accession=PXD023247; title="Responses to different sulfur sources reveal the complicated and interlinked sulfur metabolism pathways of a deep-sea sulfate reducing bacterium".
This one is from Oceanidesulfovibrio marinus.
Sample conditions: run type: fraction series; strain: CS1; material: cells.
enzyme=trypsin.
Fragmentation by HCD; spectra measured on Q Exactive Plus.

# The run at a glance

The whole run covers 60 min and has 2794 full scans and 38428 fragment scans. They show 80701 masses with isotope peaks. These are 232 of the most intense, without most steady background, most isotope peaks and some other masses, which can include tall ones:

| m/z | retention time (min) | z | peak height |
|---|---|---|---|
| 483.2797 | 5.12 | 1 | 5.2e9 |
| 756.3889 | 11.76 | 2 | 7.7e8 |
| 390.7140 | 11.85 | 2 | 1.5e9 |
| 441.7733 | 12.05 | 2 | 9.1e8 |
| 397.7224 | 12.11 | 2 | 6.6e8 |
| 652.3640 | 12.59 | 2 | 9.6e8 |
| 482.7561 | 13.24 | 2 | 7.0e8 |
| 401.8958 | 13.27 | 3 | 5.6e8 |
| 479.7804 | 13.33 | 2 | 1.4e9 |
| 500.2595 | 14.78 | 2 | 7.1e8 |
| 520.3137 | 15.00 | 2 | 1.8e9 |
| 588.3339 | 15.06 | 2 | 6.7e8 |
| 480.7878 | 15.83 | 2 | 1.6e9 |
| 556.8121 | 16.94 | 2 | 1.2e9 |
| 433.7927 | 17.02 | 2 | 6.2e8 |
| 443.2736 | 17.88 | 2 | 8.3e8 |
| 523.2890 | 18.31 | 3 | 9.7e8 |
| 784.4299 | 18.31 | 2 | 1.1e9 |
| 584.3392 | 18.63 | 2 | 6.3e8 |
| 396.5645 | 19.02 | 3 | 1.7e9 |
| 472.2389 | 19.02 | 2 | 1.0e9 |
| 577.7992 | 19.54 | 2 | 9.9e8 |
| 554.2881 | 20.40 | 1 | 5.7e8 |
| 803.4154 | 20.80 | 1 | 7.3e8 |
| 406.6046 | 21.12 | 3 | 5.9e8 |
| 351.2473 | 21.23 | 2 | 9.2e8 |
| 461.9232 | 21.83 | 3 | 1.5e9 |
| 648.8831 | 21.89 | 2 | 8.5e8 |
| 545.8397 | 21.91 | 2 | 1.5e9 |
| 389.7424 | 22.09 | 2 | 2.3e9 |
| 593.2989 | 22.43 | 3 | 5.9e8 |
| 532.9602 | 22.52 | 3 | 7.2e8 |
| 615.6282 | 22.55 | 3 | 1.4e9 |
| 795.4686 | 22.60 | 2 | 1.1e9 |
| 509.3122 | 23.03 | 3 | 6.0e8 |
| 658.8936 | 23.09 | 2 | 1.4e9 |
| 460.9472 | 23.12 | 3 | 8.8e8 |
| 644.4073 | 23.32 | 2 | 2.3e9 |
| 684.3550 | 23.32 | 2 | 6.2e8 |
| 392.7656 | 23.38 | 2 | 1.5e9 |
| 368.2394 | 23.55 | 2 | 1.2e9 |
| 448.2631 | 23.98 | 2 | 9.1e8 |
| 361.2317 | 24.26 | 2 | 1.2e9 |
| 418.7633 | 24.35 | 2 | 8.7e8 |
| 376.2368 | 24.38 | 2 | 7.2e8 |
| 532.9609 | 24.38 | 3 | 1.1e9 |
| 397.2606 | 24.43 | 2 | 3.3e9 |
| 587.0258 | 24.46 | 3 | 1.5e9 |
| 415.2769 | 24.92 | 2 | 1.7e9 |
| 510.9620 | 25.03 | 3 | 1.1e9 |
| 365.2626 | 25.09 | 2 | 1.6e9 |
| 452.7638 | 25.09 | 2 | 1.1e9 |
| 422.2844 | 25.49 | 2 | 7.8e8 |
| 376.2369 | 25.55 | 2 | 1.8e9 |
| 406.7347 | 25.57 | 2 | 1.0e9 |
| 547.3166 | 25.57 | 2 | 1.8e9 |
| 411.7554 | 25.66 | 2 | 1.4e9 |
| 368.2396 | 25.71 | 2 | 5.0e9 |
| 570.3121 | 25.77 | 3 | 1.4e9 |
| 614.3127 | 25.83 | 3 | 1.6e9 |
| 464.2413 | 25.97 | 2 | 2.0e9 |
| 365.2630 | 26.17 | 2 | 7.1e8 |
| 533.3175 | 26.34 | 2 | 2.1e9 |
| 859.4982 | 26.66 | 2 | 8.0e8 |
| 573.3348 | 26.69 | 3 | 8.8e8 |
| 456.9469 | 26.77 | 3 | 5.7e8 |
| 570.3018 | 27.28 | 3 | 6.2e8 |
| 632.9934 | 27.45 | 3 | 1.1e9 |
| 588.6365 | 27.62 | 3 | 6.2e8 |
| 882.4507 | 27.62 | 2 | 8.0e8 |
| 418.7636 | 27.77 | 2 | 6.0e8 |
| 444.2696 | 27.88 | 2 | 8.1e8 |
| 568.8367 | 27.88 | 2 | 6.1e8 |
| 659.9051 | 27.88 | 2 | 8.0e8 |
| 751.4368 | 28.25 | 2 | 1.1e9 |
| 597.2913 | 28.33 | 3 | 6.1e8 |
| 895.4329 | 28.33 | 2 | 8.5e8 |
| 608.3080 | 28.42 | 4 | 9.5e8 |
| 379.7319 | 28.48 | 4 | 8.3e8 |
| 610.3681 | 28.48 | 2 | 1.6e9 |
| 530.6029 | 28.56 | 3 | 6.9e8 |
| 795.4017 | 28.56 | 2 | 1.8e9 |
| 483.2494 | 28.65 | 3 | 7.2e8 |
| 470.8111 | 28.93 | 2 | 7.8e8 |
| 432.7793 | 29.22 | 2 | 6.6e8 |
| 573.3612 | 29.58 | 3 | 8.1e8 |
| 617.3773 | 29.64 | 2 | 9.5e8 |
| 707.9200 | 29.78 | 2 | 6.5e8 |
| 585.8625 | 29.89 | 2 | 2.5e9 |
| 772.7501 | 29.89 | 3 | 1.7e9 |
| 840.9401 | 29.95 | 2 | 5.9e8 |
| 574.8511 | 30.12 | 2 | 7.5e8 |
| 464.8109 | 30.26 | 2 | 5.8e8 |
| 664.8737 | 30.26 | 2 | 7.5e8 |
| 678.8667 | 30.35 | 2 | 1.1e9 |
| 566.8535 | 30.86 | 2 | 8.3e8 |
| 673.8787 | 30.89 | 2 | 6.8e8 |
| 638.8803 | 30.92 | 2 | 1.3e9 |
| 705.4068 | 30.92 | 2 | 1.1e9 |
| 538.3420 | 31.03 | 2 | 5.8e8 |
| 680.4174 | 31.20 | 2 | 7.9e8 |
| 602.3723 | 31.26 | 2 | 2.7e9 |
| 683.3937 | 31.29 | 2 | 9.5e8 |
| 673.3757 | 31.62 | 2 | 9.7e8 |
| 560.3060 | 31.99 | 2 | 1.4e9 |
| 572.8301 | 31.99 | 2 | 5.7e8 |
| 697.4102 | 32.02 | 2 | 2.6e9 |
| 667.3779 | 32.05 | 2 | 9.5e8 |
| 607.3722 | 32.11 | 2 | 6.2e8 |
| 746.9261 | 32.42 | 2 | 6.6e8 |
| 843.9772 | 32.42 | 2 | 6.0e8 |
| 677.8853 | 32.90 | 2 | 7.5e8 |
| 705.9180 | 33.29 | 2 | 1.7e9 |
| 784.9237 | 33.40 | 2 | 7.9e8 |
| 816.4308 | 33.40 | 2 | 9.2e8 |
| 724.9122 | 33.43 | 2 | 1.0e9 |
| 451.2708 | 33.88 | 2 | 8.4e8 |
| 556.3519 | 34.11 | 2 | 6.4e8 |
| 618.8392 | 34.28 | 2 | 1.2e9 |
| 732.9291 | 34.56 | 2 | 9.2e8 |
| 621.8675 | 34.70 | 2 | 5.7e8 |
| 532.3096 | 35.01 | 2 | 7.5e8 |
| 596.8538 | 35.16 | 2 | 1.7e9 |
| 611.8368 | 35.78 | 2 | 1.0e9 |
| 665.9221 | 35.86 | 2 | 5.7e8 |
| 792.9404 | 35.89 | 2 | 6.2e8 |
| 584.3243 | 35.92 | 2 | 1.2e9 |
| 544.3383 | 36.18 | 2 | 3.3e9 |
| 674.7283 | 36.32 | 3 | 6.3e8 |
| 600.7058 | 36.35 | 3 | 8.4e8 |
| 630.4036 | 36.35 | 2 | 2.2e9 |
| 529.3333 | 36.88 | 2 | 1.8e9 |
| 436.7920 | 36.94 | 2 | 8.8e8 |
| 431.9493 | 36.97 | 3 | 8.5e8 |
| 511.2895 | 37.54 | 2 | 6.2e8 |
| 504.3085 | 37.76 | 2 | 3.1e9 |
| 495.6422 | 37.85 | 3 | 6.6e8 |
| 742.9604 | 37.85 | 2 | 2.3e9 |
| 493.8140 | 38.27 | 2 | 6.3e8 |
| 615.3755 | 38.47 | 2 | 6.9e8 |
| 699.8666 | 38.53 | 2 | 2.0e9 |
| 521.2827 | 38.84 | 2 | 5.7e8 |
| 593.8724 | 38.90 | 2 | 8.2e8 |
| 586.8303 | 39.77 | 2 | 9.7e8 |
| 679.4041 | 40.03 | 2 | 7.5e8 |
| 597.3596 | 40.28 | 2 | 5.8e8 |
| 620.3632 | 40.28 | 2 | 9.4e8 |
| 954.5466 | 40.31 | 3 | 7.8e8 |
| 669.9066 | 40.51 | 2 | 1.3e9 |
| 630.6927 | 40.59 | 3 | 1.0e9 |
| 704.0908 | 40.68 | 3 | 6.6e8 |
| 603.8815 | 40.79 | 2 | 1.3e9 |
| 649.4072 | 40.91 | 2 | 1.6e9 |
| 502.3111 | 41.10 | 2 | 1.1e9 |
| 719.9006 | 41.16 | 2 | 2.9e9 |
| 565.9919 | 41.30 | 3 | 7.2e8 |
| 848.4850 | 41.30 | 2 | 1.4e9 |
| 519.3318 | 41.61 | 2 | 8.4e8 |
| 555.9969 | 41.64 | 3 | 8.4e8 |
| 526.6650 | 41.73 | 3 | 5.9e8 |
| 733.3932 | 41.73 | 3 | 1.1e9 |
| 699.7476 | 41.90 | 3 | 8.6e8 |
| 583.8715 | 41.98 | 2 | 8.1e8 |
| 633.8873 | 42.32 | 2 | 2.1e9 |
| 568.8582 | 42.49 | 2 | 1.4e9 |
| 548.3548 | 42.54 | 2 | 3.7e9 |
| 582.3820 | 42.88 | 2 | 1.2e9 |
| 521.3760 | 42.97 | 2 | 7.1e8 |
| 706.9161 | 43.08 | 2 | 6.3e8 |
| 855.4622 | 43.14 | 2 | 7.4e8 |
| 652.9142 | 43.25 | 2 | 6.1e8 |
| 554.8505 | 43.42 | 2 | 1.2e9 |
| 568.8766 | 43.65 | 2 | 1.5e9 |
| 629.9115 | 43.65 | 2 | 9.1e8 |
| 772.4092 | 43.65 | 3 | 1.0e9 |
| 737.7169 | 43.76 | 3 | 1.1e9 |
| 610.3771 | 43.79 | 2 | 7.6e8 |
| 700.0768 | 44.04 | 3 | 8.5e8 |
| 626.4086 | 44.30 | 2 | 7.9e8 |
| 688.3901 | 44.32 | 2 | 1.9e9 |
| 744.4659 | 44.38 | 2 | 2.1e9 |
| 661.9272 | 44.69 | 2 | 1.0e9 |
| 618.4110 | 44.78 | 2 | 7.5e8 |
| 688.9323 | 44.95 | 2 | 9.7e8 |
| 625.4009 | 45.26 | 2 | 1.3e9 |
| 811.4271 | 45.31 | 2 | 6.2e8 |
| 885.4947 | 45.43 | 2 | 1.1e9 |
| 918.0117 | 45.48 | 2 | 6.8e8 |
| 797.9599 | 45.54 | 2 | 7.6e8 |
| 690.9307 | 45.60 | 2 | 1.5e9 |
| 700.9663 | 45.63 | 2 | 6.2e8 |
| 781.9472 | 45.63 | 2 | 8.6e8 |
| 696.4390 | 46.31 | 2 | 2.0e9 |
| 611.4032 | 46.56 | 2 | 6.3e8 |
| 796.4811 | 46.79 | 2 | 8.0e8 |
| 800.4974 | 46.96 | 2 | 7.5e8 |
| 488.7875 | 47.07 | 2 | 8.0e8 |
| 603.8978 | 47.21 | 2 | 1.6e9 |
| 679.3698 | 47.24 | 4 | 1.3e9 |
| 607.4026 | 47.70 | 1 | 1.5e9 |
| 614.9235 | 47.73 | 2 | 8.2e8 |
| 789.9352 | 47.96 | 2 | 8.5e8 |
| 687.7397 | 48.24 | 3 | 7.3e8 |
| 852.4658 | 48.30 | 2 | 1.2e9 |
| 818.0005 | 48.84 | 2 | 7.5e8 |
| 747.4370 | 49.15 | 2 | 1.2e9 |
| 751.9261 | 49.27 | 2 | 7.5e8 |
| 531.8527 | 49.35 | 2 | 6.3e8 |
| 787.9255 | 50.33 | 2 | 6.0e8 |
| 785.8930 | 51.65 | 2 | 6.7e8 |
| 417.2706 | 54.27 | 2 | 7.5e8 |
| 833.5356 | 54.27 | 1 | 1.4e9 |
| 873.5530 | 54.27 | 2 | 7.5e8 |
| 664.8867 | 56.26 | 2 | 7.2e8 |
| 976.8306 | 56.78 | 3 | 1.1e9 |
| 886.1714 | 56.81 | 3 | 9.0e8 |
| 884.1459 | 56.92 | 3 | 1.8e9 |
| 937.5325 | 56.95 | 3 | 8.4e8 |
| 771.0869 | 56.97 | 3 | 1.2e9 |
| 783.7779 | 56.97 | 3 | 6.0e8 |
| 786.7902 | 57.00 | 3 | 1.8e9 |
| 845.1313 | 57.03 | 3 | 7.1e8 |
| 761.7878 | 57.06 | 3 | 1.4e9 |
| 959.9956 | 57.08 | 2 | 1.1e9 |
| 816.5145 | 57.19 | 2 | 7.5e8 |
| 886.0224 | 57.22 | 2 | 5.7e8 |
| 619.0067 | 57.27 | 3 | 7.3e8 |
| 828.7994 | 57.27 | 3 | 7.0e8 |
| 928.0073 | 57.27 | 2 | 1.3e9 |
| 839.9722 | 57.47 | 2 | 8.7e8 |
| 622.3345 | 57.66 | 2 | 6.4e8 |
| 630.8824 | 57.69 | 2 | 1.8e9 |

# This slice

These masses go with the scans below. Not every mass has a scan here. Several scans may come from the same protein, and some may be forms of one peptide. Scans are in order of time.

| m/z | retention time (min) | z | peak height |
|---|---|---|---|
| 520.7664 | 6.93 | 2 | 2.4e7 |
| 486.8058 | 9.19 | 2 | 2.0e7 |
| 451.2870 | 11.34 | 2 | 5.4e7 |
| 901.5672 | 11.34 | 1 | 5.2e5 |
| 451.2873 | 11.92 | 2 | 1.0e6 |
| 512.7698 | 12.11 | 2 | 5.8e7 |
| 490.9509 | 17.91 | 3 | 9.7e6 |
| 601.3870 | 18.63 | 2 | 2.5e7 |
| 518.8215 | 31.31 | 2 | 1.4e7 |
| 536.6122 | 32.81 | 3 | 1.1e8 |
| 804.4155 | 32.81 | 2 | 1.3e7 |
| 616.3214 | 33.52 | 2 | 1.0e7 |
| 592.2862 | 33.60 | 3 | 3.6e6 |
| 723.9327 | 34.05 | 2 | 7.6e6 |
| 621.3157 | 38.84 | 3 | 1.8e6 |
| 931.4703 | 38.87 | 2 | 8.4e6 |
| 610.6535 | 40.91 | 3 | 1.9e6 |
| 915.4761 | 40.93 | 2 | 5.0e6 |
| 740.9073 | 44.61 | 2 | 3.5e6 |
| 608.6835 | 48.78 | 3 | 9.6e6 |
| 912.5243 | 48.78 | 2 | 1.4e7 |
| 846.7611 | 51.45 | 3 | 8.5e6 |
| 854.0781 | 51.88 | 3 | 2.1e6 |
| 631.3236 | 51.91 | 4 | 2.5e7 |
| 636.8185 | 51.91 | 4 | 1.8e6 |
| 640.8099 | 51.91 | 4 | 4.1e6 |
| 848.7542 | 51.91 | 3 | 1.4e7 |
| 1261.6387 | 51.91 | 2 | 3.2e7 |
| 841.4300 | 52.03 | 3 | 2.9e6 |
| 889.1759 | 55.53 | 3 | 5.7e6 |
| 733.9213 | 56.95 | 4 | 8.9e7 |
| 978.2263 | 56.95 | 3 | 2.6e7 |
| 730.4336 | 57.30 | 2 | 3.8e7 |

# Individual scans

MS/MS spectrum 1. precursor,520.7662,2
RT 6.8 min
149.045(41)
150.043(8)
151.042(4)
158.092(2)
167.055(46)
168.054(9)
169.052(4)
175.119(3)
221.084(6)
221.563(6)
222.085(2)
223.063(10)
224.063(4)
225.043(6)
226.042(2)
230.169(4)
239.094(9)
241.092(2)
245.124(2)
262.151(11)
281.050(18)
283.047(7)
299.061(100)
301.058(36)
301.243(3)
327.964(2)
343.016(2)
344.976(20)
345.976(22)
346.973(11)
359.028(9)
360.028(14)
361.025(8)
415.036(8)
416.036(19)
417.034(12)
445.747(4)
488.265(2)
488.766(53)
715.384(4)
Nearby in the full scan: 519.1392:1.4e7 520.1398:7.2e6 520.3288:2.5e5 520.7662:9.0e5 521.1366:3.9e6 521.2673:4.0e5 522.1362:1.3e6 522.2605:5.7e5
Best match: [+229.1629]-VSSM[+15.9949]ESR
Assignment confidence: fairly high
Other candidates: n/a
Assigned peaks: 158.092 is y1-NH3; 175.119 is y1; 230.169 is whole tag; 245.124 is y2-NH3; 262.151 is y2; 301.243 is a1; 488.766 is precursor-CH4SO^2; 715.384 is b5-CH4SO

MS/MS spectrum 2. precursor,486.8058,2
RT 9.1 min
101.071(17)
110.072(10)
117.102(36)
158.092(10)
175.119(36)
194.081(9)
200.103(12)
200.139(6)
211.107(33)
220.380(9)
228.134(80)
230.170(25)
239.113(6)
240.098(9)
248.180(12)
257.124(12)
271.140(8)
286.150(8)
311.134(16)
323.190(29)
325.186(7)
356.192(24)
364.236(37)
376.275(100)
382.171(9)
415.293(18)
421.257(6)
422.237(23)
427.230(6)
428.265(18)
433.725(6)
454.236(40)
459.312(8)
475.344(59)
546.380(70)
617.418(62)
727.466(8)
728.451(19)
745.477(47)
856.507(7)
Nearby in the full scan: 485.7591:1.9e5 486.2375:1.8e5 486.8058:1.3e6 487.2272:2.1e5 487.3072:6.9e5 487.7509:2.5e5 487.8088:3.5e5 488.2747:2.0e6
Best match: VQQAAVK[+229.1629]
Assignment confidence: high
Other candidates: n/a
Assigned peaks: 101.071 is Q immonium; 200.103 is int QA; 200.139 is a2; 211.107 is b2-NH3; 228.134 is b2; 230.170 is whole tag; 257.124 is int QQ; 271.140 is int QAA; 356.192 is b3; 376.275 is y1; 427.230 is b4; 475.344 is y2; 546.380 is y3; 617.418 is y4; 728.451 is y5-NH3; 745.477 is y5; 856.507 is y6-NH3

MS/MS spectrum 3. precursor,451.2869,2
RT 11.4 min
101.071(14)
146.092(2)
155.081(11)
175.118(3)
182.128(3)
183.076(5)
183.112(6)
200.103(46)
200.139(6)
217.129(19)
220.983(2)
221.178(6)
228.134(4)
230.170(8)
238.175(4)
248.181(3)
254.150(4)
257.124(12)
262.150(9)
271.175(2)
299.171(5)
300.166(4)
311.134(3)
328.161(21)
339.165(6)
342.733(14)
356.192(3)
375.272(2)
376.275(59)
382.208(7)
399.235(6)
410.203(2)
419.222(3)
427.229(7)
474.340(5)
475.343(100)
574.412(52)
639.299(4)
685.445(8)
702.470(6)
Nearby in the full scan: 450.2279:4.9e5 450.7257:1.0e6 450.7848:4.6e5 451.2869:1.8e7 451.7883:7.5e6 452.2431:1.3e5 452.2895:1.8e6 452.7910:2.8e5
Best match: AGAQVVK[+229.1629]
Assignment confidence: fairly high
Other candidates: n/a
Assigned peaks: 101.071 is a2; 200.103 is b3; 200.139 is int QV-CO; 228.134 is int QV; 230.170 is whole tag; 257.124 is int GAQ; 299.171 is int AQV; 300.166 is a4; 311.134 is b4-NH3; 328.161 is b4; 356.192 is int GAQV; 376.275 is y1; 399.235 is a5; 410.203 is b5-NH3; 427.229 is b5; 475.343 is y2; 574.412 is y3; 685.445 is y4-NH3; 702.470 is y4

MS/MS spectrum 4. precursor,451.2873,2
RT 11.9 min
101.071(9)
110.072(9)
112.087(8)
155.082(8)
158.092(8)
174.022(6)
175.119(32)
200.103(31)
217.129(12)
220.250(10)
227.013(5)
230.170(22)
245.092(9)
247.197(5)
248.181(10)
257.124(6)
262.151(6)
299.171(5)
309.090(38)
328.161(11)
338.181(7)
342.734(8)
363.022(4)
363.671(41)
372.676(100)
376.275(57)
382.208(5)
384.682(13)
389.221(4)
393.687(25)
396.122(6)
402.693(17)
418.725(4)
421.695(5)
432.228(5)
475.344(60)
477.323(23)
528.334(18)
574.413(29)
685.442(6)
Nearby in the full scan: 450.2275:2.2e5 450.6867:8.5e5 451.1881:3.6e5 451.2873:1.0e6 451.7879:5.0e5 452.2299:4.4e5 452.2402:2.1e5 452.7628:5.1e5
Same precursor as scan 3. Shared peaks include scan 3's b3, b4, y1, y2 and y3.
Best match: AGAQVVK[+229.1629]
Assignment confidence: fairly high
Other candidates: n/a
Assigned peaks: 101.071 is a2; 200.103 is b3; 230.170 is whole tag; 257.124 is int GAQ; 299.171 is int AQV; 328.161 is b4; 376.275 is y1; 475.344 is y2; 574.413 is y3; 685.442 is y4-NH3

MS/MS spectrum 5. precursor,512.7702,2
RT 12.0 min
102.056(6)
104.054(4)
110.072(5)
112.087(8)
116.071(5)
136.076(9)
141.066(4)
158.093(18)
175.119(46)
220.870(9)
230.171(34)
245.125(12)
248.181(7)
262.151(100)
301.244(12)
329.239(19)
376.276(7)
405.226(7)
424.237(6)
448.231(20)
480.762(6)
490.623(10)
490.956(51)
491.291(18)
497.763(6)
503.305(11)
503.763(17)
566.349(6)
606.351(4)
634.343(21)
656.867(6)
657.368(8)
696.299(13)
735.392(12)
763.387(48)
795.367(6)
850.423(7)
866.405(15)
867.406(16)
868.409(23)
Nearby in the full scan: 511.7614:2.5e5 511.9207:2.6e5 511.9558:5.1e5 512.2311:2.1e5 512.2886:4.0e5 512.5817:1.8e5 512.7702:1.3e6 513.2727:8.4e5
Best match: [+229.1629]-VSSMESR
Assignment confidence: high
Other candidates: n/a
Assigned peaks: 102.056 is E immonium; 104.054 is M immonium; 112.087 is R-NH3 immonium; 158.093 is y1-NH3; 175.119 is y1; 230.171 is whole tag; 245.125 is y2-NH3; 262.151 is y2; 301.244 is a1; 329.239 is b1; 503.305 is b3; 503.763 is precursor-H2O^2; 606.351 is a4; 634.343 is b4; 696.299 is y6; 735.392 is a5; 763.387 is b5; 850.423 is b6

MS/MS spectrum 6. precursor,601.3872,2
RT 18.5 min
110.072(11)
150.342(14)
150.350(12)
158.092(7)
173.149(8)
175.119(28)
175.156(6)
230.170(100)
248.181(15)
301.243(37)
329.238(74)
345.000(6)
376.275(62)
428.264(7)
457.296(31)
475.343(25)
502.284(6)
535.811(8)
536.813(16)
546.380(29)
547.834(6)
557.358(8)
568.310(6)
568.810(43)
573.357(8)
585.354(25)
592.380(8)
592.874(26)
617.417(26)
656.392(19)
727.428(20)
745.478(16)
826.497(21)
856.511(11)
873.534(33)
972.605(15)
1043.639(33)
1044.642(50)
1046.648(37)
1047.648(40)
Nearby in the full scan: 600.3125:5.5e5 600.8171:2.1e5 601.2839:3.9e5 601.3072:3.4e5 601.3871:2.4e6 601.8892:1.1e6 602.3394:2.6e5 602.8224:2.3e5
Relative to scan 2, the neutral mass is about 229.16 Da heavier. Recurring here: scan 2's y1, y2, y3, y4 and y5. Moved by the same mass: scan 2's b2 to 457.296, b3 to 585.354, b4 to 656.392.
Best match: [+229.1629]-VQQAAVK[+229.1629]
Assignment confidence: high
Other candidates: n/a
Assigned peaks: 230.170 is whole tag; 301.243 is a1; 329.238 is b1; 376.275 is y1; 457.296 is b2; 475.343 is y2; 546.380 is y3; 557.358 is a3; 585.354 is b3; 592.380 is precursor-H2O^2; 592.874 is precursor-NH3^2; 617.417 is y4; 656.392 is b4; 727.428 is b5; 745.478 is y5; 826.497 is b6; 856.511 is y6-NH3; 873.534 is y6

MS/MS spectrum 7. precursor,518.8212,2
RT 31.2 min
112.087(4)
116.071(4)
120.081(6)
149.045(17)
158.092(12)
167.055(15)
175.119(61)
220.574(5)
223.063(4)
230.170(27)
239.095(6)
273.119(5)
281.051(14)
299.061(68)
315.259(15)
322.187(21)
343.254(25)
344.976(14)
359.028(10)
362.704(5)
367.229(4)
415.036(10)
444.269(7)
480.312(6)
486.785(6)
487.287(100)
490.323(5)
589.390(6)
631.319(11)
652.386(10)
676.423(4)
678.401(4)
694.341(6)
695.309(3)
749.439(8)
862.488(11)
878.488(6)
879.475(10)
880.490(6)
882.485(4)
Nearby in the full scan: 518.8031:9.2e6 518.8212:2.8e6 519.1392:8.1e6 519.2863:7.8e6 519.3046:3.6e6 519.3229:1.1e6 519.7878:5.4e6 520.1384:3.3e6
Best match: [+229.1629]-LTYAALR
Assignment confidence: medium
Other candidates: n/a
Assigned peaks: 112.087 is R-NH3 immonium; 158.092 is y1-NH3; 175.119 is y1; 230.170 is whole tag; 315.259 is a1; 343.254 is b1; 678.401 is b4; 749.439 is b5

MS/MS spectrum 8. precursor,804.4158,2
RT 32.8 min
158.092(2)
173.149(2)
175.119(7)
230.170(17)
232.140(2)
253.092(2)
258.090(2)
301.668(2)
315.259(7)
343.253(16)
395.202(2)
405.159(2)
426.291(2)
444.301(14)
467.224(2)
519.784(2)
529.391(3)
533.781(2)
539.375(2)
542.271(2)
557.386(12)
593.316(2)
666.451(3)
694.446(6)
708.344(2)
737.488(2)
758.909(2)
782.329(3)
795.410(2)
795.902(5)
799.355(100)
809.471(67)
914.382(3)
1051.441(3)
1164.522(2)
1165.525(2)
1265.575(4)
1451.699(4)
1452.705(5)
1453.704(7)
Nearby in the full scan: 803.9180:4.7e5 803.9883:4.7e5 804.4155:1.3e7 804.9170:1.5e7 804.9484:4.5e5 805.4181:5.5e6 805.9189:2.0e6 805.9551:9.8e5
Best match: [+229.1629]-LTLHDPC[+57.0215]FYGR
Assignment confidence: high
Other candidates: n/a
Assigned peaks: 158.092 is y1-NH3; 175.119 is y1; 230.170 is whole tag; 232.140 is y2; 253.092 is int HD; 258.090 is int PC[+57.0215]; 315.259 is a1; 343.253 is b1; 395.202 is y3; 405.159 is int PC[+57.0215]F; 426.291 is b2-H2O; 444.301 is b2; 467.224 is int TLHD; 529.391 is a3; 533.781 is b7^2; 539.375 is b3-H2O; 542.271 is y4; 557.386 is b3; 666.451 is a4; 694.446 is b4; 782.329 is y6-NH3; 795.410 is precursor-H2O^2; 795.902 is precursor-NH3^2; 799.355 is y6; 809.471 is b5; 914.382 is y7; 1051.441 is y8; 1164.522 is y9; 1165.525 is y9+i; 1265.575 is y10

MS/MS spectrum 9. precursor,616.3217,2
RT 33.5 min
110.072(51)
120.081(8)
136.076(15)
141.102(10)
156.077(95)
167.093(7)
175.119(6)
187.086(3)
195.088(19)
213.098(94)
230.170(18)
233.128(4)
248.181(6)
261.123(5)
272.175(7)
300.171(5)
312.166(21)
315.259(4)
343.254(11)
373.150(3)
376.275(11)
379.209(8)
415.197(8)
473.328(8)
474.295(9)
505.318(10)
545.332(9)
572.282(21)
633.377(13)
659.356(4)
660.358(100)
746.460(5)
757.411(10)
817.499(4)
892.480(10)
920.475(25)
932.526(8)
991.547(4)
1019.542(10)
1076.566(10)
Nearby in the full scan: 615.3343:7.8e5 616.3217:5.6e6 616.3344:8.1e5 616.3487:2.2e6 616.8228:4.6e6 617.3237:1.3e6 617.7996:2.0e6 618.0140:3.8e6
Best match: [+229.1629]-LMADPYVGH
Assignment confidence: high
Other candidates: n/a
Assigned peaks: 110.072 is H immonium; 136.076 is Y immonium; 156.077 is y1; 195.088 is y2-H2O; 213.098 is y2; 230.170 is whole tag; 233.128 is int PY-CO; 261.123 is int PY; 312.166 is y3; 315.259 is a1; 343.254 is b1; 474.295 is b2; 545.332 is b3; 572.282 is y5; 660.358 is b4; 757.411 is b5; 892.480 is a6; 920.475 is b6; 991.547 is a7; 1019.542 is b7; 1076.566 is b8

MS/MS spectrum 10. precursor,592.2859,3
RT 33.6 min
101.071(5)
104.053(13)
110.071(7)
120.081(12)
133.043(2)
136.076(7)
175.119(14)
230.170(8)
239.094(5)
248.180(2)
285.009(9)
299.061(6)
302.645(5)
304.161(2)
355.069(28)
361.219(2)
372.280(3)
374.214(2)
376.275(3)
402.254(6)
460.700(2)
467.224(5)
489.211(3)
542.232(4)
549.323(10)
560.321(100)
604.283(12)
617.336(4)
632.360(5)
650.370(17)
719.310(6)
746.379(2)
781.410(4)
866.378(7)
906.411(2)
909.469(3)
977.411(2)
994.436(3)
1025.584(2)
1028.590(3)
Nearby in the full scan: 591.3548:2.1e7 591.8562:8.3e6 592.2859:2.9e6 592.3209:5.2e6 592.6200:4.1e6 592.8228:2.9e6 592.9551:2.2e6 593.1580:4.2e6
Best match: [+229.1629]-ATFTMQFDHYER
Assignment confidence: high
Other candidates: n/a
Assigned peaks: 101.071 is Q immonium; 104.053 is M immonium; 110.071 is H immonium; 120.081 is F immonium; 136.076 is Y immonium; 175.119 is y1; 230.170 is whole tag; 302.645 is y4^2; 304.161 is y2; 402.254 is b2; 467.224 is y3; 489.211 is y7-NH3^2; 549.323 is b3; 604.283 is y4; 632.360 is b4-H2O; 650.370 is b4; 719.310 is y5; 781.410 is b5; 866.378 is y6; 909.469 is b6; 977.411 is y7-NH3; 994.436 is y7

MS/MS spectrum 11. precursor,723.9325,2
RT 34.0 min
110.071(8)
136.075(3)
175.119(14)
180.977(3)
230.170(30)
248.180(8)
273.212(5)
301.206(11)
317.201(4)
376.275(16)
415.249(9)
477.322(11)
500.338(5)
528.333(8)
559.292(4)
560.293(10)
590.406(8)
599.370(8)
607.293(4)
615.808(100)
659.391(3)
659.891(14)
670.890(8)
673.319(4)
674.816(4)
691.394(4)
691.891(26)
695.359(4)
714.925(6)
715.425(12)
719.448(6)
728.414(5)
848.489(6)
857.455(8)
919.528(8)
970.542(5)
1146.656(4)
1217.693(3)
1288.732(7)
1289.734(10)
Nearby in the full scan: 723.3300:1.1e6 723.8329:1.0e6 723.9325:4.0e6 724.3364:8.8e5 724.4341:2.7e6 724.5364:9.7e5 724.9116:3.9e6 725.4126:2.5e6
Best match: [+229.1629]-ANLAEEITK[+229.1629]
Assignment confidence: high
Other candidates: n/a
Assigned peaks: 230.170 is whole tag; 273.212 is a1; 301.206 is b1; 376.275 is y1; 415.249 is b2; 477.322 is y2; 500.338 is a3; 528.333 is b3; 590.406 is y3; 599.370 is b4; 714.925 is precursor-H2O^2; 719.448 is y4; 728.414 is b5; 848.489 is y5; 857.455 is b6; 919.528 is y6; 970.542 is b7; 1146.656 is y8

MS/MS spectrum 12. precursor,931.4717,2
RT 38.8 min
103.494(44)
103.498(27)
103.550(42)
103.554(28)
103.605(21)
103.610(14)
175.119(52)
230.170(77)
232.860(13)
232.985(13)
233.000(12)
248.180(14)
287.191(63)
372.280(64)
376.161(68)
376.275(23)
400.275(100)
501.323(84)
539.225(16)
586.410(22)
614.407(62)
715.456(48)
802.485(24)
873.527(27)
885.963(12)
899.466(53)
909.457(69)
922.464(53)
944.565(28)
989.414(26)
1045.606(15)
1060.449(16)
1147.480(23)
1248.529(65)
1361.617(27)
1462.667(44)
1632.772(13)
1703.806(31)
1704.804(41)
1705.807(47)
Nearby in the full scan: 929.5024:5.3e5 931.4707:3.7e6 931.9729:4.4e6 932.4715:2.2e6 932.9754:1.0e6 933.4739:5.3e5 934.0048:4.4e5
Best match: [+229.1629]-GITITSAATTC[+57.0215]YW[+31.9898]R
Assignment confidence: fairly high
Other candidates: n/a
Assigned peaks: 175.119 is y1; 230.170 is whole tag; 287.191 is b1; 372.280 is a2; 376.161 is y2-NH3; 400.275 is b2; 501.323 is b3; 539.225 is y3-NH3; 586.410 is a4; 614.407 is b4; 715.456 is b5; 802.485 is b6; 873.527 is b7; 922.464 is precursor-H2O^2; 944.565 is b8; 989.414 is y7; 1045.606 is b9; 1060.449 is y8; 1147.480 is y9; 1248.529 is y10; 1361.617 is y11; 1462.667 is y12

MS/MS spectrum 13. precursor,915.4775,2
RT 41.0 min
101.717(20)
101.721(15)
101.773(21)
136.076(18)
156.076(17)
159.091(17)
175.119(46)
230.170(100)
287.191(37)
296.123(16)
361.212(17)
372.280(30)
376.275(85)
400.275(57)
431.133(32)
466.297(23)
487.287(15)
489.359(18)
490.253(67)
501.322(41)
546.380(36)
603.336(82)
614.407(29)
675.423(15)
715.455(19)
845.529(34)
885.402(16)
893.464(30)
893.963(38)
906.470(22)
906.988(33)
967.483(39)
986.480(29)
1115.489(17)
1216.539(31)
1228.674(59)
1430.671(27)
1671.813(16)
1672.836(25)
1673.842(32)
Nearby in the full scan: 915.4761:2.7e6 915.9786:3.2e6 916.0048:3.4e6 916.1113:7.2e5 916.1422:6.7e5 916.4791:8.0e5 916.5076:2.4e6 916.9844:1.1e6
Against scan 12, the neutral mass is about 31.99 Da lighter. Shared peaks include scan 12's b1, b2, b3, b4, b5 and y1. Moved by the same mass: scan 12's y9 to 1115.489, y10 to 1216.539, y12 to 1430.671.
Best match: [+229.1629]-GITITSAATTC[+57.0215]YWR
Assignment confidence: fairly high
Other candidates: n/a
Assigned peaks: 136.076 is Y immonium; 159.091 is W immonium; 175.119 is y1; 230.170 is whole tag; 287.191 is b1; 372.280 is a2; 400.275 is b2; 501.322 is b3; 614.407 is b4; 715.455 is b5; 906.470 is precursor-H2O^2; 1115.489 is y9; 1216.539 is y10; 1430.671 is y12

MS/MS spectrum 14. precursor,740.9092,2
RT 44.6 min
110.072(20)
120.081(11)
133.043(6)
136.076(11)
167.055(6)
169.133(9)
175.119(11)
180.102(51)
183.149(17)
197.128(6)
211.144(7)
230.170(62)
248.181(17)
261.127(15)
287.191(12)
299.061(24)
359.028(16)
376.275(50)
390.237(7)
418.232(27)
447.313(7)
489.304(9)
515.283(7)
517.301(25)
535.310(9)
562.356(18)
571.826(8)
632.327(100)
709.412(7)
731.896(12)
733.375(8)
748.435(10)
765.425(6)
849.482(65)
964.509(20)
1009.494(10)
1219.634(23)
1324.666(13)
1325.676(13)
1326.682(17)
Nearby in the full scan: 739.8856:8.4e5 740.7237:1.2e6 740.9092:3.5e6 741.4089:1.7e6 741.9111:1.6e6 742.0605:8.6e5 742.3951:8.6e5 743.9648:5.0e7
Best match: [+229.1629]-GMVN[+0.9840]TWWK[+229.1629]
Assignment confidence: high
Other candidates: n/a
Assigned peaks: 230.170 is whole tag; 287.191 is b1; 376.275 is y1; 390.237 is a2; 418.232 is b2; 489.304 is a3; 517.301 is b3; 562.356 is y2; 632.327 is b4; 731.896 is precursor-H2O^2; 733.375 is b5; 748.435 is y3; 849.482 is y4; 964.509 is y5

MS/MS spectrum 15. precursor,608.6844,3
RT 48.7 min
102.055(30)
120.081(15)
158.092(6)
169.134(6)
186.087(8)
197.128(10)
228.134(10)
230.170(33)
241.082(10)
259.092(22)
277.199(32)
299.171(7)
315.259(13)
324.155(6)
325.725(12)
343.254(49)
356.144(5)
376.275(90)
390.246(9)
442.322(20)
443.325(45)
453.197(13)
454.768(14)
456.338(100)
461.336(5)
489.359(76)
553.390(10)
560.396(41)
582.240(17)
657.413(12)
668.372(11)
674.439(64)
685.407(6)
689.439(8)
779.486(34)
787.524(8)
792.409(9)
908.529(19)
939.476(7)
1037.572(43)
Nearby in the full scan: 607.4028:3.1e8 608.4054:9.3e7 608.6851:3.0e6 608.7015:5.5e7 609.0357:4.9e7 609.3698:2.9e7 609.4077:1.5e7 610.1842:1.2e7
Best match: [+229.1629]-N[+0.9840]GVYAGFPVVDVK[+229.1629]
Assignment confidence: very low
Other candidates: n/a
Assigned peaks: 120.081 is F immonium; 230.170 is whole tag; 376.275 is y1; 689.439 is y4; 792.409 is b6; 939.476 is b7

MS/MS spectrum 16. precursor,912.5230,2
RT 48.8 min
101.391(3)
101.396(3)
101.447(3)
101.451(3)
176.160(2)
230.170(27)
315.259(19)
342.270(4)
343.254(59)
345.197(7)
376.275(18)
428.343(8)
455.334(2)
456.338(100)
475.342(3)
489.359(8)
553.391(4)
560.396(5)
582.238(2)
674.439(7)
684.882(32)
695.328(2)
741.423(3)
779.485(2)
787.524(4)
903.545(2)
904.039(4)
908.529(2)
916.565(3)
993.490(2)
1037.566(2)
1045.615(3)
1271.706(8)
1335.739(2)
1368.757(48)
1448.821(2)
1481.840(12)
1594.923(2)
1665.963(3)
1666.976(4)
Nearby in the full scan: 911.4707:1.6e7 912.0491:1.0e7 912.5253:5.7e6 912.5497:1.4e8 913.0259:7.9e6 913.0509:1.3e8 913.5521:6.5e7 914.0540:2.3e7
Best match: none found

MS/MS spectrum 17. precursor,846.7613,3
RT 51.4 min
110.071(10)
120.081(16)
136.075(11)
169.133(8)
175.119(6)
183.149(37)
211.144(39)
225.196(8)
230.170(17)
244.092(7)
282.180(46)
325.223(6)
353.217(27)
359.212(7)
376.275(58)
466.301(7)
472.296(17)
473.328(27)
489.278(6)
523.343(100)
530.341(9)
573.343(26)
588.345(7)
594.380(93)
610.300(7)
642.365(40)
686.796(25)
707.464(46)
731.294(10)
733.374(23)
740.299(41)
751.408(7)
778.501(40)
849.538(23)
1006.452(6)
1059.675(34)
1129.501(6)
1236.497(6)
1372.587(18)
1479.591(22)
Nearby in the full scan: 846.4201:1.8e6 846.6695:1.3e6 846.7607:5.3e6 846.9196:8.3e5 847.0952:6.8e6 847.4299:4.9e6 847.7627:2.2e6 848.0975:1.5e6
Best match: [+229.1629]-EITC[+57.0215]P[+15.9949]C[+57.0215]DDNEPLAALAFK[+229.1629]
Assignment confidence: fairly high
Other candidates: n/a
Assigned peaks: 120.081 is F immonium; 183.149 is int PL-CO; 211.144 is int PL; 230.170 is whole tag; 244.092 is int NE; 282.180 is int PLA; 353.217 is int PLAA; 359.212 is b1; 376.275 is y1; 466.301 is int PLAAL; 472.296 is b2; 523.343 is y2; 530.341 is y8^2; 573.343 is b3; 594.380 is y3; 707.464 is y4; 733.374 is b4; 778.501 is y5; 849.538 is y6; 1006.452 is b6; 1059.675 is y8; 1236.497 is b8; 1479.591 is b10

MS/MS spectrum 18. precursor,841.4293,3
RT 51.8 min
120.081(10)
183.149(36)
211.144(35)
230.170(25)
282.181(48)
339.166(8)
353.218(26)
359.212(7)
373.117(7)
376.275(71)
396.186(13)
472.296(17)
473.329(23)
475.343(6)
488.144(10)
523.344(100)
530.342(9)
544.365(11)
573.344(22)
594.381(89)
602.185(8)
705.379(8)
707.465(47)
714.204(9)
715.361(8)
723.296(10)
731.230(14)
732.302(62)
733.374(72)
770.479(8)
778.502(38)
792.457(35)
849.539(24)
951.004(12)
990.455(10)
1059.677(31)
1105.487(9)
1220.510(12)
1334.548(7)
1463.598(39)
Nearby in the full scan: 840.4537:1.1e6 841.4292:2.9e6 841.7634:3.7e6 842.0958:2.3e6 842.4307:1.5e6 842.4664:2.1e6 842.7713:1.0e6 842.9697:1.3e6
Relative to scan 17, this peptide measures about 16.00 Da lighter. The peaks in common include that scan's y1, y2, y3, y4, y5, y6, y8 and y8^2. Moved by the same mass: scan 17's b6 to 990.455, b8 to 1220.510, b10 to 1463.598.
Best match: [+229.1629]-EITC[+57.0215]PC[+57.0215]DDNEPLAALAFK[+229.1629]
Assignment confidence: high
Other candidates: n/a
Assigned peaks: 120.081 is F immonium; 183.149 is int PL-CO; 211.144 is int PL; 230.170 is whole tag; 282.181 is int PLA; 353.218 is int PLAA; 359.212 is b1; 373.117 is int PC[+57.0215]D; 376.275 is y1; 472.296 is b2; 488.144 is int PC[+57.0215]DD; 523.344 is y2; 530.342 is y8^2; 573.344 is b3; 594.381 is y3; 602.185 is int PC[+57.0215]DDN; 705.379 is a4; 707.465 is y4; 715.361 is b4-H2O; 731.230 is int PC[+57.0215]DDNE; 733.374 is b4; 778.502 is y5; 849.539 is y6; 990.455 is b6; 1059.677 is y8; 1105.487 is b7; 1220.510 is b8; 1334.548 is b9; 1463.598 is b10

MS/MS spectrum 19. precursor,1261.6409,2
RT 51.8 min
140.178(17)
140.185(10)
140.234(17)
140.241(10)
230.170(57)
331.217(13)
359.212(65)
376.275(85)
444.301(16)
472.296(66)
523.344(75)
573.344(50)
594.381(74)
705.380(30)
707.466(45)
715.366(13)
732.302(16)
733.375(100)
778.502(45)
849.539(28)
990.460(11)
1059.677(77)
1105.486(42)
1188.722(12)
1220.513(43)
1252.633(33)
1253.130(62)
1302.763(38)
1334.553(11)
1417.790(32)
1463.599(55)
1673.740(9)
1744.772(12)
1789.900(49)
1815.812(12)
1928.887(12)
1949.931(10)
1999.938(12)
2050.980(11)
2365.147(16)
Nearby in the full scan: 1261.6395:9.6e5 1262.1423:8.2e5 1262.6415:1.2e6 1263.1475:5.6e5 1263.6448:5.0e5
The same neutral mass as scan 18, at another charge and at about the same time. Recurring here: that scan's b10, y1, y2, y3, y4, y5, y6 and y8.
Best match: [+229.1629]-EITC[+57.0215]PC[+57.0215]DDNEPLAALAFK[+229.1629]
Assignment confidence: high
Other candidates: n/a
Assigned peaks: 230.170 is whole tag; 331.217 is a1; 359.212 is b1; 376.275 is y1; 444.301 is a2; 472.296 is b2; 523.344 is y2; 573.344 is b3; 594.381 is y3; 705.380 is a4; 707.466 is y4; 715.366 is b4-H2O; 733.375 is b4; 778.502 is y5; 849.539 is y6; 990.460 is b6; 1059.677 is y8; 1105.486 is b7; 1188.722 is y9; 1220.513 is b8; 1252.633 is precursor-H2O^2; 1253.130 is precursor-NH3^2; 1302.763 is y10; 1334.553 is b9; 1417.790 is y11; 1463.599 is b10; 1673.740 is b12; 1744.772 is b13; 1789.900 is y14; 1815.812 is b14; 1928.887 is b15; 1949.931 is y15; 1999.938 is b16; 2050.980 is y16

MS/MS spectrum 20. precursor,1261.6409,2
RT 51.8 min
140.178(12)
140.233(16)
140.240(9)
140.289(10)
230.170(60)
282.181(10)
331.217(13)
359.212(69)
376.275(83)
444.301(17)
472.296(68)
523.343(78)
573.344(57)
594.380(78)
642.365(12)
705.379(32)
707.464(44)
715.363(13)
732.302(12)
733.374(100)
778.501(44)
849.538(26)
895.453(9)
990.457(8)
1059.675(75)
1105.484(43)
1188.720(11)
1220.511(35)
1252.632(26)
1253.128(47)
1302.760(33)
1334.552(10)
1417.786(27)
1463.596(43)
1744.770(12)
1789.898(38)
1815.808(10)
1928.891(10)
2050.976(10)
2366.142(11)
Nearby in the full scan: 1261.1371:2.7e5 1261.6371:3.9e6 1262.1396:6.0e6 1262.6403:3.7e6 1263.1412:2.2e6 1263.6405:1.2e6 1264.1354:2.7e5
Same precursor as scan 19 and at about the same time. Recurring here: that scan's y5, y6, y8, y9, y10, y11, y14 and y16.
Best match: [+229.1629]-EITC[+57.0215]PC[+57.0215]DDNEPLAALAFK[+229.1629]
Assignment confidence: high
Other candidates: n/a
Assigned peaks: 230.170 is whole tag; 282.181 is int PLA; 331.217 is a1; 359.212 is b1; 376.275 is y1; 444.301 is a2; 472.296 is b2; 523.343 is y2; 573.344 is b3; 594.380 is y3; 705.379 is a4; 707.464 is y4; 715.363 is b4-H2O; 733.374 is b4; 778.501 is y5; 849.538 is y6; 895.453 is y14^2; 990.457 is b6; 1059.675 is y8; 1105.484 is b7; 1188.720 is y9; 1220.511 is b8; 1252.632 is precursor-H2O^2; 1253.128 is precursor-NH3^2; 1302.760 is y10; 1334.552 is b9; 1417.786 is y11; 1463.596 is b10; 1744.770 is b13; 1789.898 is y14; 1815.808 is b14; 1928.891 is b15; 2050.976 is y16

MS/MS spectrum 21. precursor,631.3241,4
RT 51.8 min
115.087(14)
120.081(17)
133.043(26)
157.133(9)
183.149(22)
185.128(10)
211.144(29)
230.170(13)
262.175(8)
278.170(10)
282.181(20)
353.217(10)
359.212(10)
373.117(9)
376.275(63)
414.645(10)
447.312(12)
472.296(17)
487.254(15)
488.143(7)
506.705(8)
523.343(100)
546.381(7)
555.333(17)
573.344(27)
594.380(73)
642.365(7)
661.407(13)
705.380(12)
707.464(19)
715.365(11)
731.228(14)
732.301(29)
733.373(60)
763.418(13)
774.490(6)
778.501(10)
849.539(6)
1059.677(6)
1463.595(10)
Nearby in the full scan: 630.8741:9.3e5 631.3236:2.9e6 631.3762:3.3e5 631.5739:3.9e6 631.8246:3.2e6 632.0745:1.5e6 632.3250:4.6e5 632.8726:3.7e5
The same neutral mass as scan 19, at another charge and at about the same time. The peaks in common include that scan's b10, y1, y2, y3, y4, y5, y6 and y8.
Best match: [+229.1629]-EITC[+57.0215]PC[+57.0215]DDNEPLAALAFK[+229.1629]
Assignment confidence: high
Other candidates: n/a
Assigned peaks: 120.081 is F immonium; 133.043 is C(cam) immonium; 157.133 is int LA-CO; 183.149 is int PL-CO; 185.128 is int LA; 211.144 is int PL; 230.170 is whole tag; 262.175 is y2^2; 282.181 is int PLA; 353.217 is int PLAA; 359.212 is b1; 373.117 is int PC[+57.0215]D; 376.275 is y1; 472.296 is b2; 488.143 is int PC[+57.0215]DD; 523.343 is y2; 555.333 is b3-H2O; 573.344 is b3; 594.380 is y3; 705.380 is a4; 707.464 is y4; 715.365 is b4-H2O; 731.228 is int PC[+57.0215]DDNE; 733.373 is b4; 778.501 is y5; 849.539 is y6; 1059.677 is y8; 1463.595 is b10

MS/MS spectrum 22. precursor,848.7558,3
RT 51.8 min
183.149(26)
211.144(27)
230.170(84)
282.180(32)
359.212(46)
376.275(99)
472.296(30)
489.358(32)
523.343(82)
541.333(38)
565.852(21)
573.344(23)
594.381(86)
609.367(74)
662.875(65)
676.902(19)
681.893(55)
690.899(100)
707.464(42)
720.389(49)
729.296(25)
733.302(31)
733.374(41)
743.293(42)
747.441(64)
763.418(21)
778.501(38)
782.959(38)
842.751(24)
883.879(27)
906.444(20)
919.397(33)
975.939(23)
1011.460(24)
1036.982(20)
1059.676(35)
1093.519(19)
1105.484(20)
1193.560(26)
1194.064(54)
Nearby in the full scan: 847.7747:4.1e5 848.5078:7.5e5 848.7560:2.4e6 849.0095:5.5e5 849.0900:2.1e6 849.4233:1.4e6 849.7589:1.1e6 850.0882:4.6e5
Against scan 21, this peptide measures about 21.98 Da heavier. Recurring here: that scan's b3, b4, y1, y2, y3, y4, y5 and y8.
Best match: [+229.1629]-EITC[+57.0215]PC[+57.0215]DDNEPLAALAFK[+229.1629] + a sodium ion in place of a proton (+21.982 Da) (site open)
Assignment confidence: fairly high
Other candidates: n/a
Assigned peaks: 183.149 is int PL-CO; 211.144 is int PL; 230.170 is whole tag; 282.180 is int PLA; 359.212 is b1; 376.275 is y1; 472.296 is b2; 523.343 is y2; 573.344 is b3; 594.381 is y3; 707.464 is y4; 720.389 is y11^2; 733.374 is b4; 778.501 is y5; 842.751 is precursor-H2O^3; 906.444 is y14^2; 1036.982 is y16^2; 1059.676 is y8; 1093.519 is y17^2; 1105.484 is b7

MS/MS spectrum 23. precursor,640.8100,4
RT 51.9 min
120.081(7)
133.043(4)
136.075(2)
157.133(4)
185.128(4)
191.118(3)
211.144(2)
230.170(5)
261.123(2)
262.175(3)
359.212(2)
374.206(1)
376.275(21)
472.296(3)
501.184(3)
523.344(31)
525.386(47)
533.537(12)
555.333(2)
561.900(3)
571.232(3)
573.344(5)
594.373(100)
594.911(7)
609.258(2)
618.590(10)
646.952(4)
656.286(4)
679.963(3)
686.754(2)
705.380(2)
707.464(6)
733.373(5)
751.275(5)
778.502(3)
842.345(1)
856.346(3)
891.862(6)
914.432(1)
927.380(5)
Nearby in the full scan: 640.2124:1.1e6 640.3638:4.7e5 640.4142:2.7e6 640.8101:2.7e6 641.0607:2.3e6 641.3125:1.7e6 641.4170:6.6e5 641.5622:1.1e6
Against scan 21, the neutral mass is about 37.94 Da heavier. The peaks in common include scan 21's b2, b3, b4, y1, y2, y2^2, y4 and y5.
Best match: [+229.1629]-EITC[+57.0215]PC[+57.0215]DDNEPLAALAFK[+229.1629] plus a calcium ion in place of two protons (+37.947 Da), site not determined
Assignment confidence: fairly high
Other candidates: n/a
Assigned peaks: 120.081 is F immonium; 133.043 is C(cam) immonium; 157.133 is int LA-CO; 185.128 is int LA; 211.144 is int PL; 230.170 is whole tag; 262.175 is y2^2; 359.212 is b1; 376.275 is y1; 472.296 is b2; 523.344 is y2; 555.333 is b3-H2O; 573.344 is b3; 705.380 is a4; 707.464 is y4; 733.373 is b4; 778.502 is y5; 914.432 is y14^2

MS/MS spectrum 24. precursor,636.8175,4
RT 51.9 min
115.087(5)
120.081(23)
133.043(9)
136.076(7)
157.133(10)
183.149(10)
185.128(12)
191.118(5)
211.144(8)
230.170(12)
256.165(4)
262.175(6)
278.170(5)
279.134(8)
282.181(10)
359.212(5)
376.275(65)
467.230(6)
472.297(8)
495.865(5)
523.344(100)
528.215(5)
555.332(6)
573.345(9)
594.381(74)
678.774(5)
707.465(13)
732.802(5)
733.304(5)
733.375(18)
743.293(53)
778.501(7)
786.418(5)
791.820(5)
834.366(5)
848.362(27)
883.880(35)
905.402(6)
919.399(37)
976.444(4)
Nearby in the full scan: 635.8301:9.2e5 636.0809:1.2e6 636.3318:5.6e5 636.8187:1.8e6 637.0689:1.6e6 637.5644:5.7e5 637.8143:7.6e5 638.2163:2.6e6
The same neutral mass as scan 22, in a different charge state and at about the same time. Shared peaks include that scan's b2, b3, b4, y1, y2, y3, y4 and y5.
Best match: [+229.1629]-EITC[+57.0215]PC[+57.0215]DDNEPLAALAFK[+229.1629] with a sodium ion in place of a proton (+21.982 Da); the site is not settled
Assignment confidence: fairly high
Other candidates: n/a
Assigned peaks: 120.081 is F immonium; 133.043 is C(cam) immonium; 157.133 is int LA-CO; 183.149 is int PL-CO; 185.128 is int LA; 211.144 is int PL; 230.170 is whole tag; 256.165 is int LAA; 262.175 is y2^2; 282.181 is int PLA; 359.212 is b1; 376.275 is y1; 472.297 is b2; 523.344 is y2; 555.332 is b3-H2O; 573.345 is b3; 594.381 is y3; 707.465 is y4; 733.375 is b4; 778.501 is y5

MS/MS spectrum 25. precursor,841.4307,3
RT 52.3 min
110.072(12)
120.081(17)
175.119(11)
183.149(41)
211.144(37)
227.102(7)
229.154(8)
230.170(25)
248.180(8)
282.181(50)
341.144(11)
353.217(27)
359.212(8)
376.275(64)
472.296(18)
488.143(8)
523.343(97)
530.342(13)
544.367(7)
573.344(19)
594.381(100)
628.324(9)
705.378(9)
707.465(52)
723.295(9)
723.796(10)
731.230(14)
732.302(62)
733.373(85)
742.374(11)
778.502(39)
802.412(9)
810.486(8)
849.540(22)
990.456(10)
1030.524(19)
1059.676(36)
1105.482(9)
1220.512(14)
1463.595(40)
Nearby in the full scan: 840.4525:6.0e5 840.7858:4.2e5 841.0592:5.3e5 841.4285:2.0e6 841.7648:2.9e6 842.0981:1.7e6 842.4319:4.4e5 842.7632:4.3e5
Same neutral mass as scan 21, in a different charge state and at about the same time. Shared peaks include that scan's b10, y1, y2, y3, y4, y5, y6 and y8.
Best match: [+229.1629]-EITC[+57.0215]PC[+57.0215]DDNEPLAALAFK[+229.1629]
Assignment confidence: high
Other candidates: n/a
Assigned peaks: 120.081 is F immonium; 183.149 is int PL-CO; 211.144 is int PL; 227.102 is int EP; 230.170 is whole tag; 282.181 is int PLA; 341.144 is int NEP; 353.217 is int PLAA; 359.212 is b1; 376.275 is y1; 472.296 is b2; 488.143 is int PC[+57.0215]DD; 523.343 is y2; 530.342 is y8^2; 573.344 is b3; 594.381 is y3; 705.378 is a4; 707.465 is y4; 731.230 is int PC[+57.0215]DDNE; 733.373 is b4; 778.502 is y5; 849.540 is y6; 990.456 is b6; 1059.676 is y8; 1105.482 is b7; 1220.512 is b8; 1463.595 is b10

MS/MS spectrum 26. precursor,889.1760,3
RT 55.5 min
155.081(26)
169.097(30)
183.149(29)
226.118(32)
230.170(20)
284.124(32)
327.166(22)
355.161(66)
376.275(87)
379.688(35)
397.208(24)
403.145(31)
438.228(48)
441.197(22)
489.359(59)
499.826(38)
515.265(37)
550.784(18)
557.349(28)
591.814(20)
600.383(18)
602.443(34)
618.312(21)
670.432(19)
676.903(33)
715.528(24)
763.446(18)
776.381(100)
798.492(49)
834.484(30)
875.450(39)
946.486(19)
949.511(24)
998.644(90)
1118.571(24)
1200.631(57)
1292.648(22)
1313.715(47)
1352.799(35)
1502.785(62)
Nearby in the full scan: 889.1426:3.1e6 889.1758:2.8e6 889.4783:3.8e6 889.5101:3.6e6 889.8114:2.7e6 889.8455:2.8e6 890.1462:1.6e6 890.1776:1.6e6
Best match: [+229.1629]-IVDLQTGEDLPAGEPGELLIK[+229.1629]
Assignment confidence: high
Other candidates: n/a
Assigned peaks: 155.081 is int PG; 169.097 is int PA; 226.118 is int PAG; 230.170 is whole tag; 284.124 is int GEP; 355.161 is int PAGE; 376.275 is y1; 397.208 is int DLPA; 403.145 is int TGED; 489.359 is y2; 499.826 is y7^2; 557.349 is b3; 602.443 is y3; 670.432 is b4; 676.903 is y11^2; 715.528 is y4; 798.492 is b5; 998.644 is y7; 1200.631 is b9; 1313.715 is b10; 1352.799 is y11

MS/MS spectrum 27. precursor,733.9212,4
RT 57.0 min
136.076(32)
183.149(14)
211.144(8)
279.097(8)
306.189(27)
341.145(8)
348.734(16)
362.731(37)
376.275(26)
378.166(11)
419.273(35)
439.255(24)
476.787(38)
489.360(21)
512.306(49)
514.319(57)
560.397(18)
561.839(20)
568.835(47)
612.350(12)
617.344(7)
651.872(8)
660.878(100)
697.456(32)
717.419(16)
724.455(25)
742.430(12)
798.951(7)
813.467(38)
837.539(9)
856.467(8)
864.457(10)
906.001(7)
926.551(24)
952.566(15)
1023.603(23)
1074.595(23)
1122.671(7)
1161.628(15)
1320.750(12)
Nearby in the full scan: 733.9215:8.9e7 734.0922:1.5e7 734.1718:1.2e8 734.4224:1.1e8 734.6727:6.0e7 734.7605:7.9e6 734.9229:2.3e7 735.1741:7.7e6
Best match: [+229.1629]-GVQPLLDAVVDYLPSPDQVHAIK[+229.1629]
Assignment confidence: high
Other candidates: n/a
Assigned peaks: 136.076 is Y immonium; 183.149 is int PL-CO; 211.144 is int PL; 279.097 is int DY; 341.145 is int PDQ; 376.275 is y1; 378.166 is int VDY; 439.255 is int PLLD; 489.360 is y2; 514.319 is b3; 560.397 is y3; 568.835 is y8^2; 612.350 is y9^2; 651.872 is y10-H2O^2; 660.878 is y10^2; 697.456 is y4; 717.419 is y11^2; 724.455 is b5; 798.951 is y12^2; 837.539 is b6; 856.467 is y13^2; 906.001 is y14^2; 952.566 is b7; 1023.603 is b8; 1122.671 is b9; 1320.750 is y10

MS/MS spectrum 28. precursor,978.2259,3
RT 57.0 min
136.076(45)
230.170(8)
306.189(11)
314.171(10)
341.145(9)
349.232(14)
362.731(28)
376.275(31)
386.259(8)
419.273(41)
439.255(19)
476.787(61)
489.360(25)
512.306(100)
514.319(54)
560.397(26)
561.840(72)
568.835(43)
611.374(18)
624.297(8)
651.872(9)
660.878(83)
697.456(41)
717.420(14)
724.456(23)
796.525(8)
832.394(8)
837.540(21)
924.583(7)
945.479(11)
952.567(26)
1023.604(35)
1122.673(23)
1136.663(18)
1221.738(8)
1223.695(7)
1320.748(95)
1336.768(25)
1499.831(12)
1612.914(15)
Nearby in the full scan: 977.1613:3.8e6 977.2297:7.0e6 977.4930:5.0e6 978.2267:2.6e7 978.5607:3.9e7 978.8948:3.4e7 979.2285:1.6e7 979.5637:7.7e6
The same neutral mass as scan 27, in a different charge state and at about the same time. Recurring here: that scan's y1, y2, y3, y4, y8^2, y10, y10^2 and y11^2.
Best match: [+229.1629]-GVQPLLDAVVDYLPSPDQVHAIK[+229.1629]
Assignment confidence: high
Other candidates: n/a
Assigned peaks: 136.076 is Y immonium; 230.170 is whole tag; 314.171 is int VVD; 341.145 is int PDQ; 349.232 is y4^2; 376.275 is y1; 386.259 is b2; 439.255 is int PLLD; 489.360 is y2; 514.319 is b3; 560.397 is y3; 568.835 is y8^2; 611.374 is b4; 624.297 is int PSPDQV; 651.872 is y10-H2O^2; 660.878 is y10^2; 697.456 is y4; 717.420 is y11^2; 724.456 is b5; 796.525 is y5; 837.540 is b6; 924.583 is y6; 952.567 is b7; 1023.604 is b8; 1122.673 is b9; 1136.663 is y8; 1221.738 is b10; 1223.695 is y9; 1320.748 is y10; 1336.768 is b11; 1499.831 is b12; 1612.914 is b13

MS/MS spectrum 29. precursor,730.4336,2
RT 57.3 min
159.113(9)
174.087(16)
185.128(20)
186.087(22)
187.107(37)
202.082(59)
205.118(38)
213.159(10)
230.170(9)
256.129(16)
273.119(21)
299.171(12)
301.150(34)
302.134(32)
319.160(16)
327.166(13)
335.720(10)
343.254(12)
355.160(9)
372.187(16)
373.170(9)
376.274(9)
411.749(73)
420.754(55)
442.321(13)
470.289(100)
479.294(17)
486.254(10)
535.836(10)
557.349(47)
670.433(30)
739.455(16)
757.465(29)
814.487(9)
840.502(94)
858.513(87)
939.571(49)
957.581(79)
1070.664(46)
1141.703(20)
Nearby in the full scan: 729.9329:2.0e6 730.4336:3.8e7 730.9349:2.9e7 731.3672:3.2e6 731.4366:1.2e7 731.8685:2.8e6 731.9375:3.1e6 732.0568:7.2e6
Best match: [+229.1629]-IVDLSTVLANSV
Assignment confidence: high
Other candidates: n/a
Assigned peaks: 174.087 is int NS-CO; 185.128 is int LA; 186.087 is int AN; 187.107 is y2-H2O; 202.082 is int NS; 205.118 is y2; 213.159 is int VL; 230.170 is whole tag; 273.119 is int ANS; 299.171 is int LAN; 301.150 is y3-H2O; 302.134 is y3-NH3; 319.160 is y3; 343.254 is b1; 372.187 is y4-H2O; 373.170 is y4-NH3; 442.321 is b2; 486.254 is y5-NH3; 557.349 is b3; 670.433 is b4; 739.455 is b5-H2O; 757.465 is b5; 840.502 is b6-H2O; 858.513 is b6; 939.571 is b7-H2O; 957.581 is b7; 1070.664 is b8; 1141.703 is b9

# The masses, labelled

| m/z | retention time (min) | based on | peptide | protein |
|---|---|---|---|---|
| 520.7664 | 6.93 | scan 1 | [+229.1629]-VSSM[+15.9949]ESR | fusA |
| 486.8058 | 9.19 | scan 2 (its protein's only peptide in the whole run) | VQQAAVK[+229.1629] | YtxH domain-containing protein (A0A6P1ZMK9) (rests on one peptide) |
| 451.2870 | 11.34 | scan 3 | AGAQVVK[+229.1629] | fusA |
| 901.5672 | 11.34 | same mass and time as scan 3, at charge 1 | AGAQVVK[+229.1629] | fusA |
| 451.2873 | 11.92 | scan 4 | AGAQVVK[+229.1629] | fusA |
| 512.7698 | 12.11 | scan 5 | [+229.1629]-VSSMESR | fusA |
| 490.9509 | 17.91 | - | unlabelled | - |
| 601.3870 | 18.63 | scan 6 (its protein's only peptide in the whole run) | [+229.1629]-VQQAAVK[+229.1629] | YtxH domain-containing protein (A0A6P1ZMK9) (rests on one peptide) |
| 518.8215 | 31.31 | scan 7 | [+229.1629]-LTYAALR (uncertain) | Long-chain fatty acid--CoA ligase (A0ABX6NCS5), if the peptide is right |
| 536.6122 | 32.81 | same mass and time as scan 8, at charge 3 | [+229.1629]-LTLHDPC[+57.0215]FYGR | (Fe-S)-binding protein (A0ABX6NAZ3) |
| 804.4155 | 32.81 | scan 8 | [+229.1629]-LTLHDPC[+57.0215]FYGR | (Fe-S)-binding protein (A0ABX6NAZ3) |
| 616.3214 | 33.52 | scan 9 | [+229.1629]-LMADPYVGH | fusA |
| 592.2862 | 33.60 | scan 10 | [+229.1629]-ATFTMQFDHYER | fusA |
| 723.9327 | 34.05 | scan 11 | [+229.1629]-ANLAEEITK[+229.1629] | fusA |
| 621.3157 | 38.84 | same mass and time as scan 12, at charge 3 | [+229.1629]-GITITSAATTC[+57.0215]YW[+31.9898]R | fusA |
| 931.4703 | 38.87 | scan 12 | [+229.1629]-GITITSAATTC[+57.0215]YW[+31.9898]R | fusA |
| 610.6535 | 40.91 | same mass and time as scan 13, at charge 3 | [+229.1629]-GITITSAATTC[+57.0215]YWR | fusA |
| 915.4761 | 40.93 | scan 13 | [+229.1629]-GITITSAATTC[+57.0215]YWR | fusA |
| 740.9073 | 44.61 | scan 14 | [+229.1629]-GMVN[+0.9840]TWWK[+229.1629] | (Fe-S)-binding protein (A0ABX6NAZ3) |
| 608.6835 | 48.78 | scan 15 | [+229.1629]-N[+0.9840]GVYAGFPVVDVK[+229.1629] (only a guess) | fusA, if the peptide is right |
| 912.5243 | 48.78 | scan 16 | unlabelled | - |
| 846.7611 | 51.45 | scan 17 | [+229.1629]-EITC[+57.0215]P[+15.9949]C[+57.0215]DDNEPLAALAFK[+229.1629] | fusA |
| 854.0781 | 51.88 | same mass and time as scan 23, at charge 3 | [+229.1629]-EITC[+57.0215]PC[+57.0215]DDNEPLAALAFK[+229.1629] with a calcium ion in place of two protons (+37.947 Da) (unlocalised) | fusA |
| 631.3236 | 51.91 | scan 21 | [+229.1629]-EITC[+57.0215]PC[+57.0215]DDNEPLAALAFK[+229.1629] | fusA |
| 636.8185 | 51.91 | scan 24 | [+229.1629]-EITC[+57.0215]PC[+57.0215]DDNEPLAALAFK[+229.1629] + a sodium ion in place of a proton (+21.982 Da) (site open) | fusA |
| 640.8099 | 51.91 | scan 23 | [+229.1629]-EITC[+57.0215]PC[+57.0215]DDNEPLAALAFK[+229.1629] with a calcium ion in place of two protons (+37.947 Da); the site is not settled | fusA |
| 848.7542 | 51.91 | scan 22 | [+229.1629]-EITC[+57.0215]PC[+57.0215]DDNEPLAALAFK[+229.1629] with a sodium ion in place of a proton (+21.982 Da) (unlocalised) | fusA |
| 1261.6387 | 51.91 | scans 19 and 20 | [+229.1629]-EITC[+57.0215]PC[+57.0215]DDNEPLAALAFK[+229.1629] | fusA |
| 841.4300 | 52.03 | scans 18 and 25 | [+229.1629]-EITC[+57.0215]PC[+57.0215]DDNEPLAALAFK[+229.1629] | fusA |
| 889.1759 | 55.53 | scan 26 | [+229.1629]-IVDLQTGEDLPAGEPGELLIK[+229.1629] | Long-chain fatty acid--CoA ligase (A0ABX6NCS5) |
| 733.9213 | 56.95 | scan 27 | [+229.1629]-GVQPLLDAVVDYLPSPDQVHAIK[+229.1629] | fusA |
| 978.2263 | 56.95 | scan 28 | [+229.1629]-GVQPLLDAVVDYLPSPDQVHAIK[+229.1629] | fusA |
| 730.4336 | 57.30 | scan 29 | [+229.1629]-IVDLSTVLANSV | (Fe-S)-binding protein (A0ABX6NAZ3) |

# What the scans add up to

- Scans 1, 3, 4, 5, 9, 10, 11, 12, 13, 17, 18, 19, 20, 21, 22, 23, 24, 25, 27 and 28: 8 peptides of Elongation factor G (fusA, A0A6P1ZH09). These scans cover residues 60-73, 267-289, 299-325, 631-644, 667-678 and 681-689 of its 693 residues. Scan 15 may belong here too.
- Scans 8, 14 and 29: 3 peptides of (Fe-S)-binding protein (E8L03_01895, A0ABX6NAZ3). These scans cover residues 27-34, 207-217 and 297-308 of its 308 residues.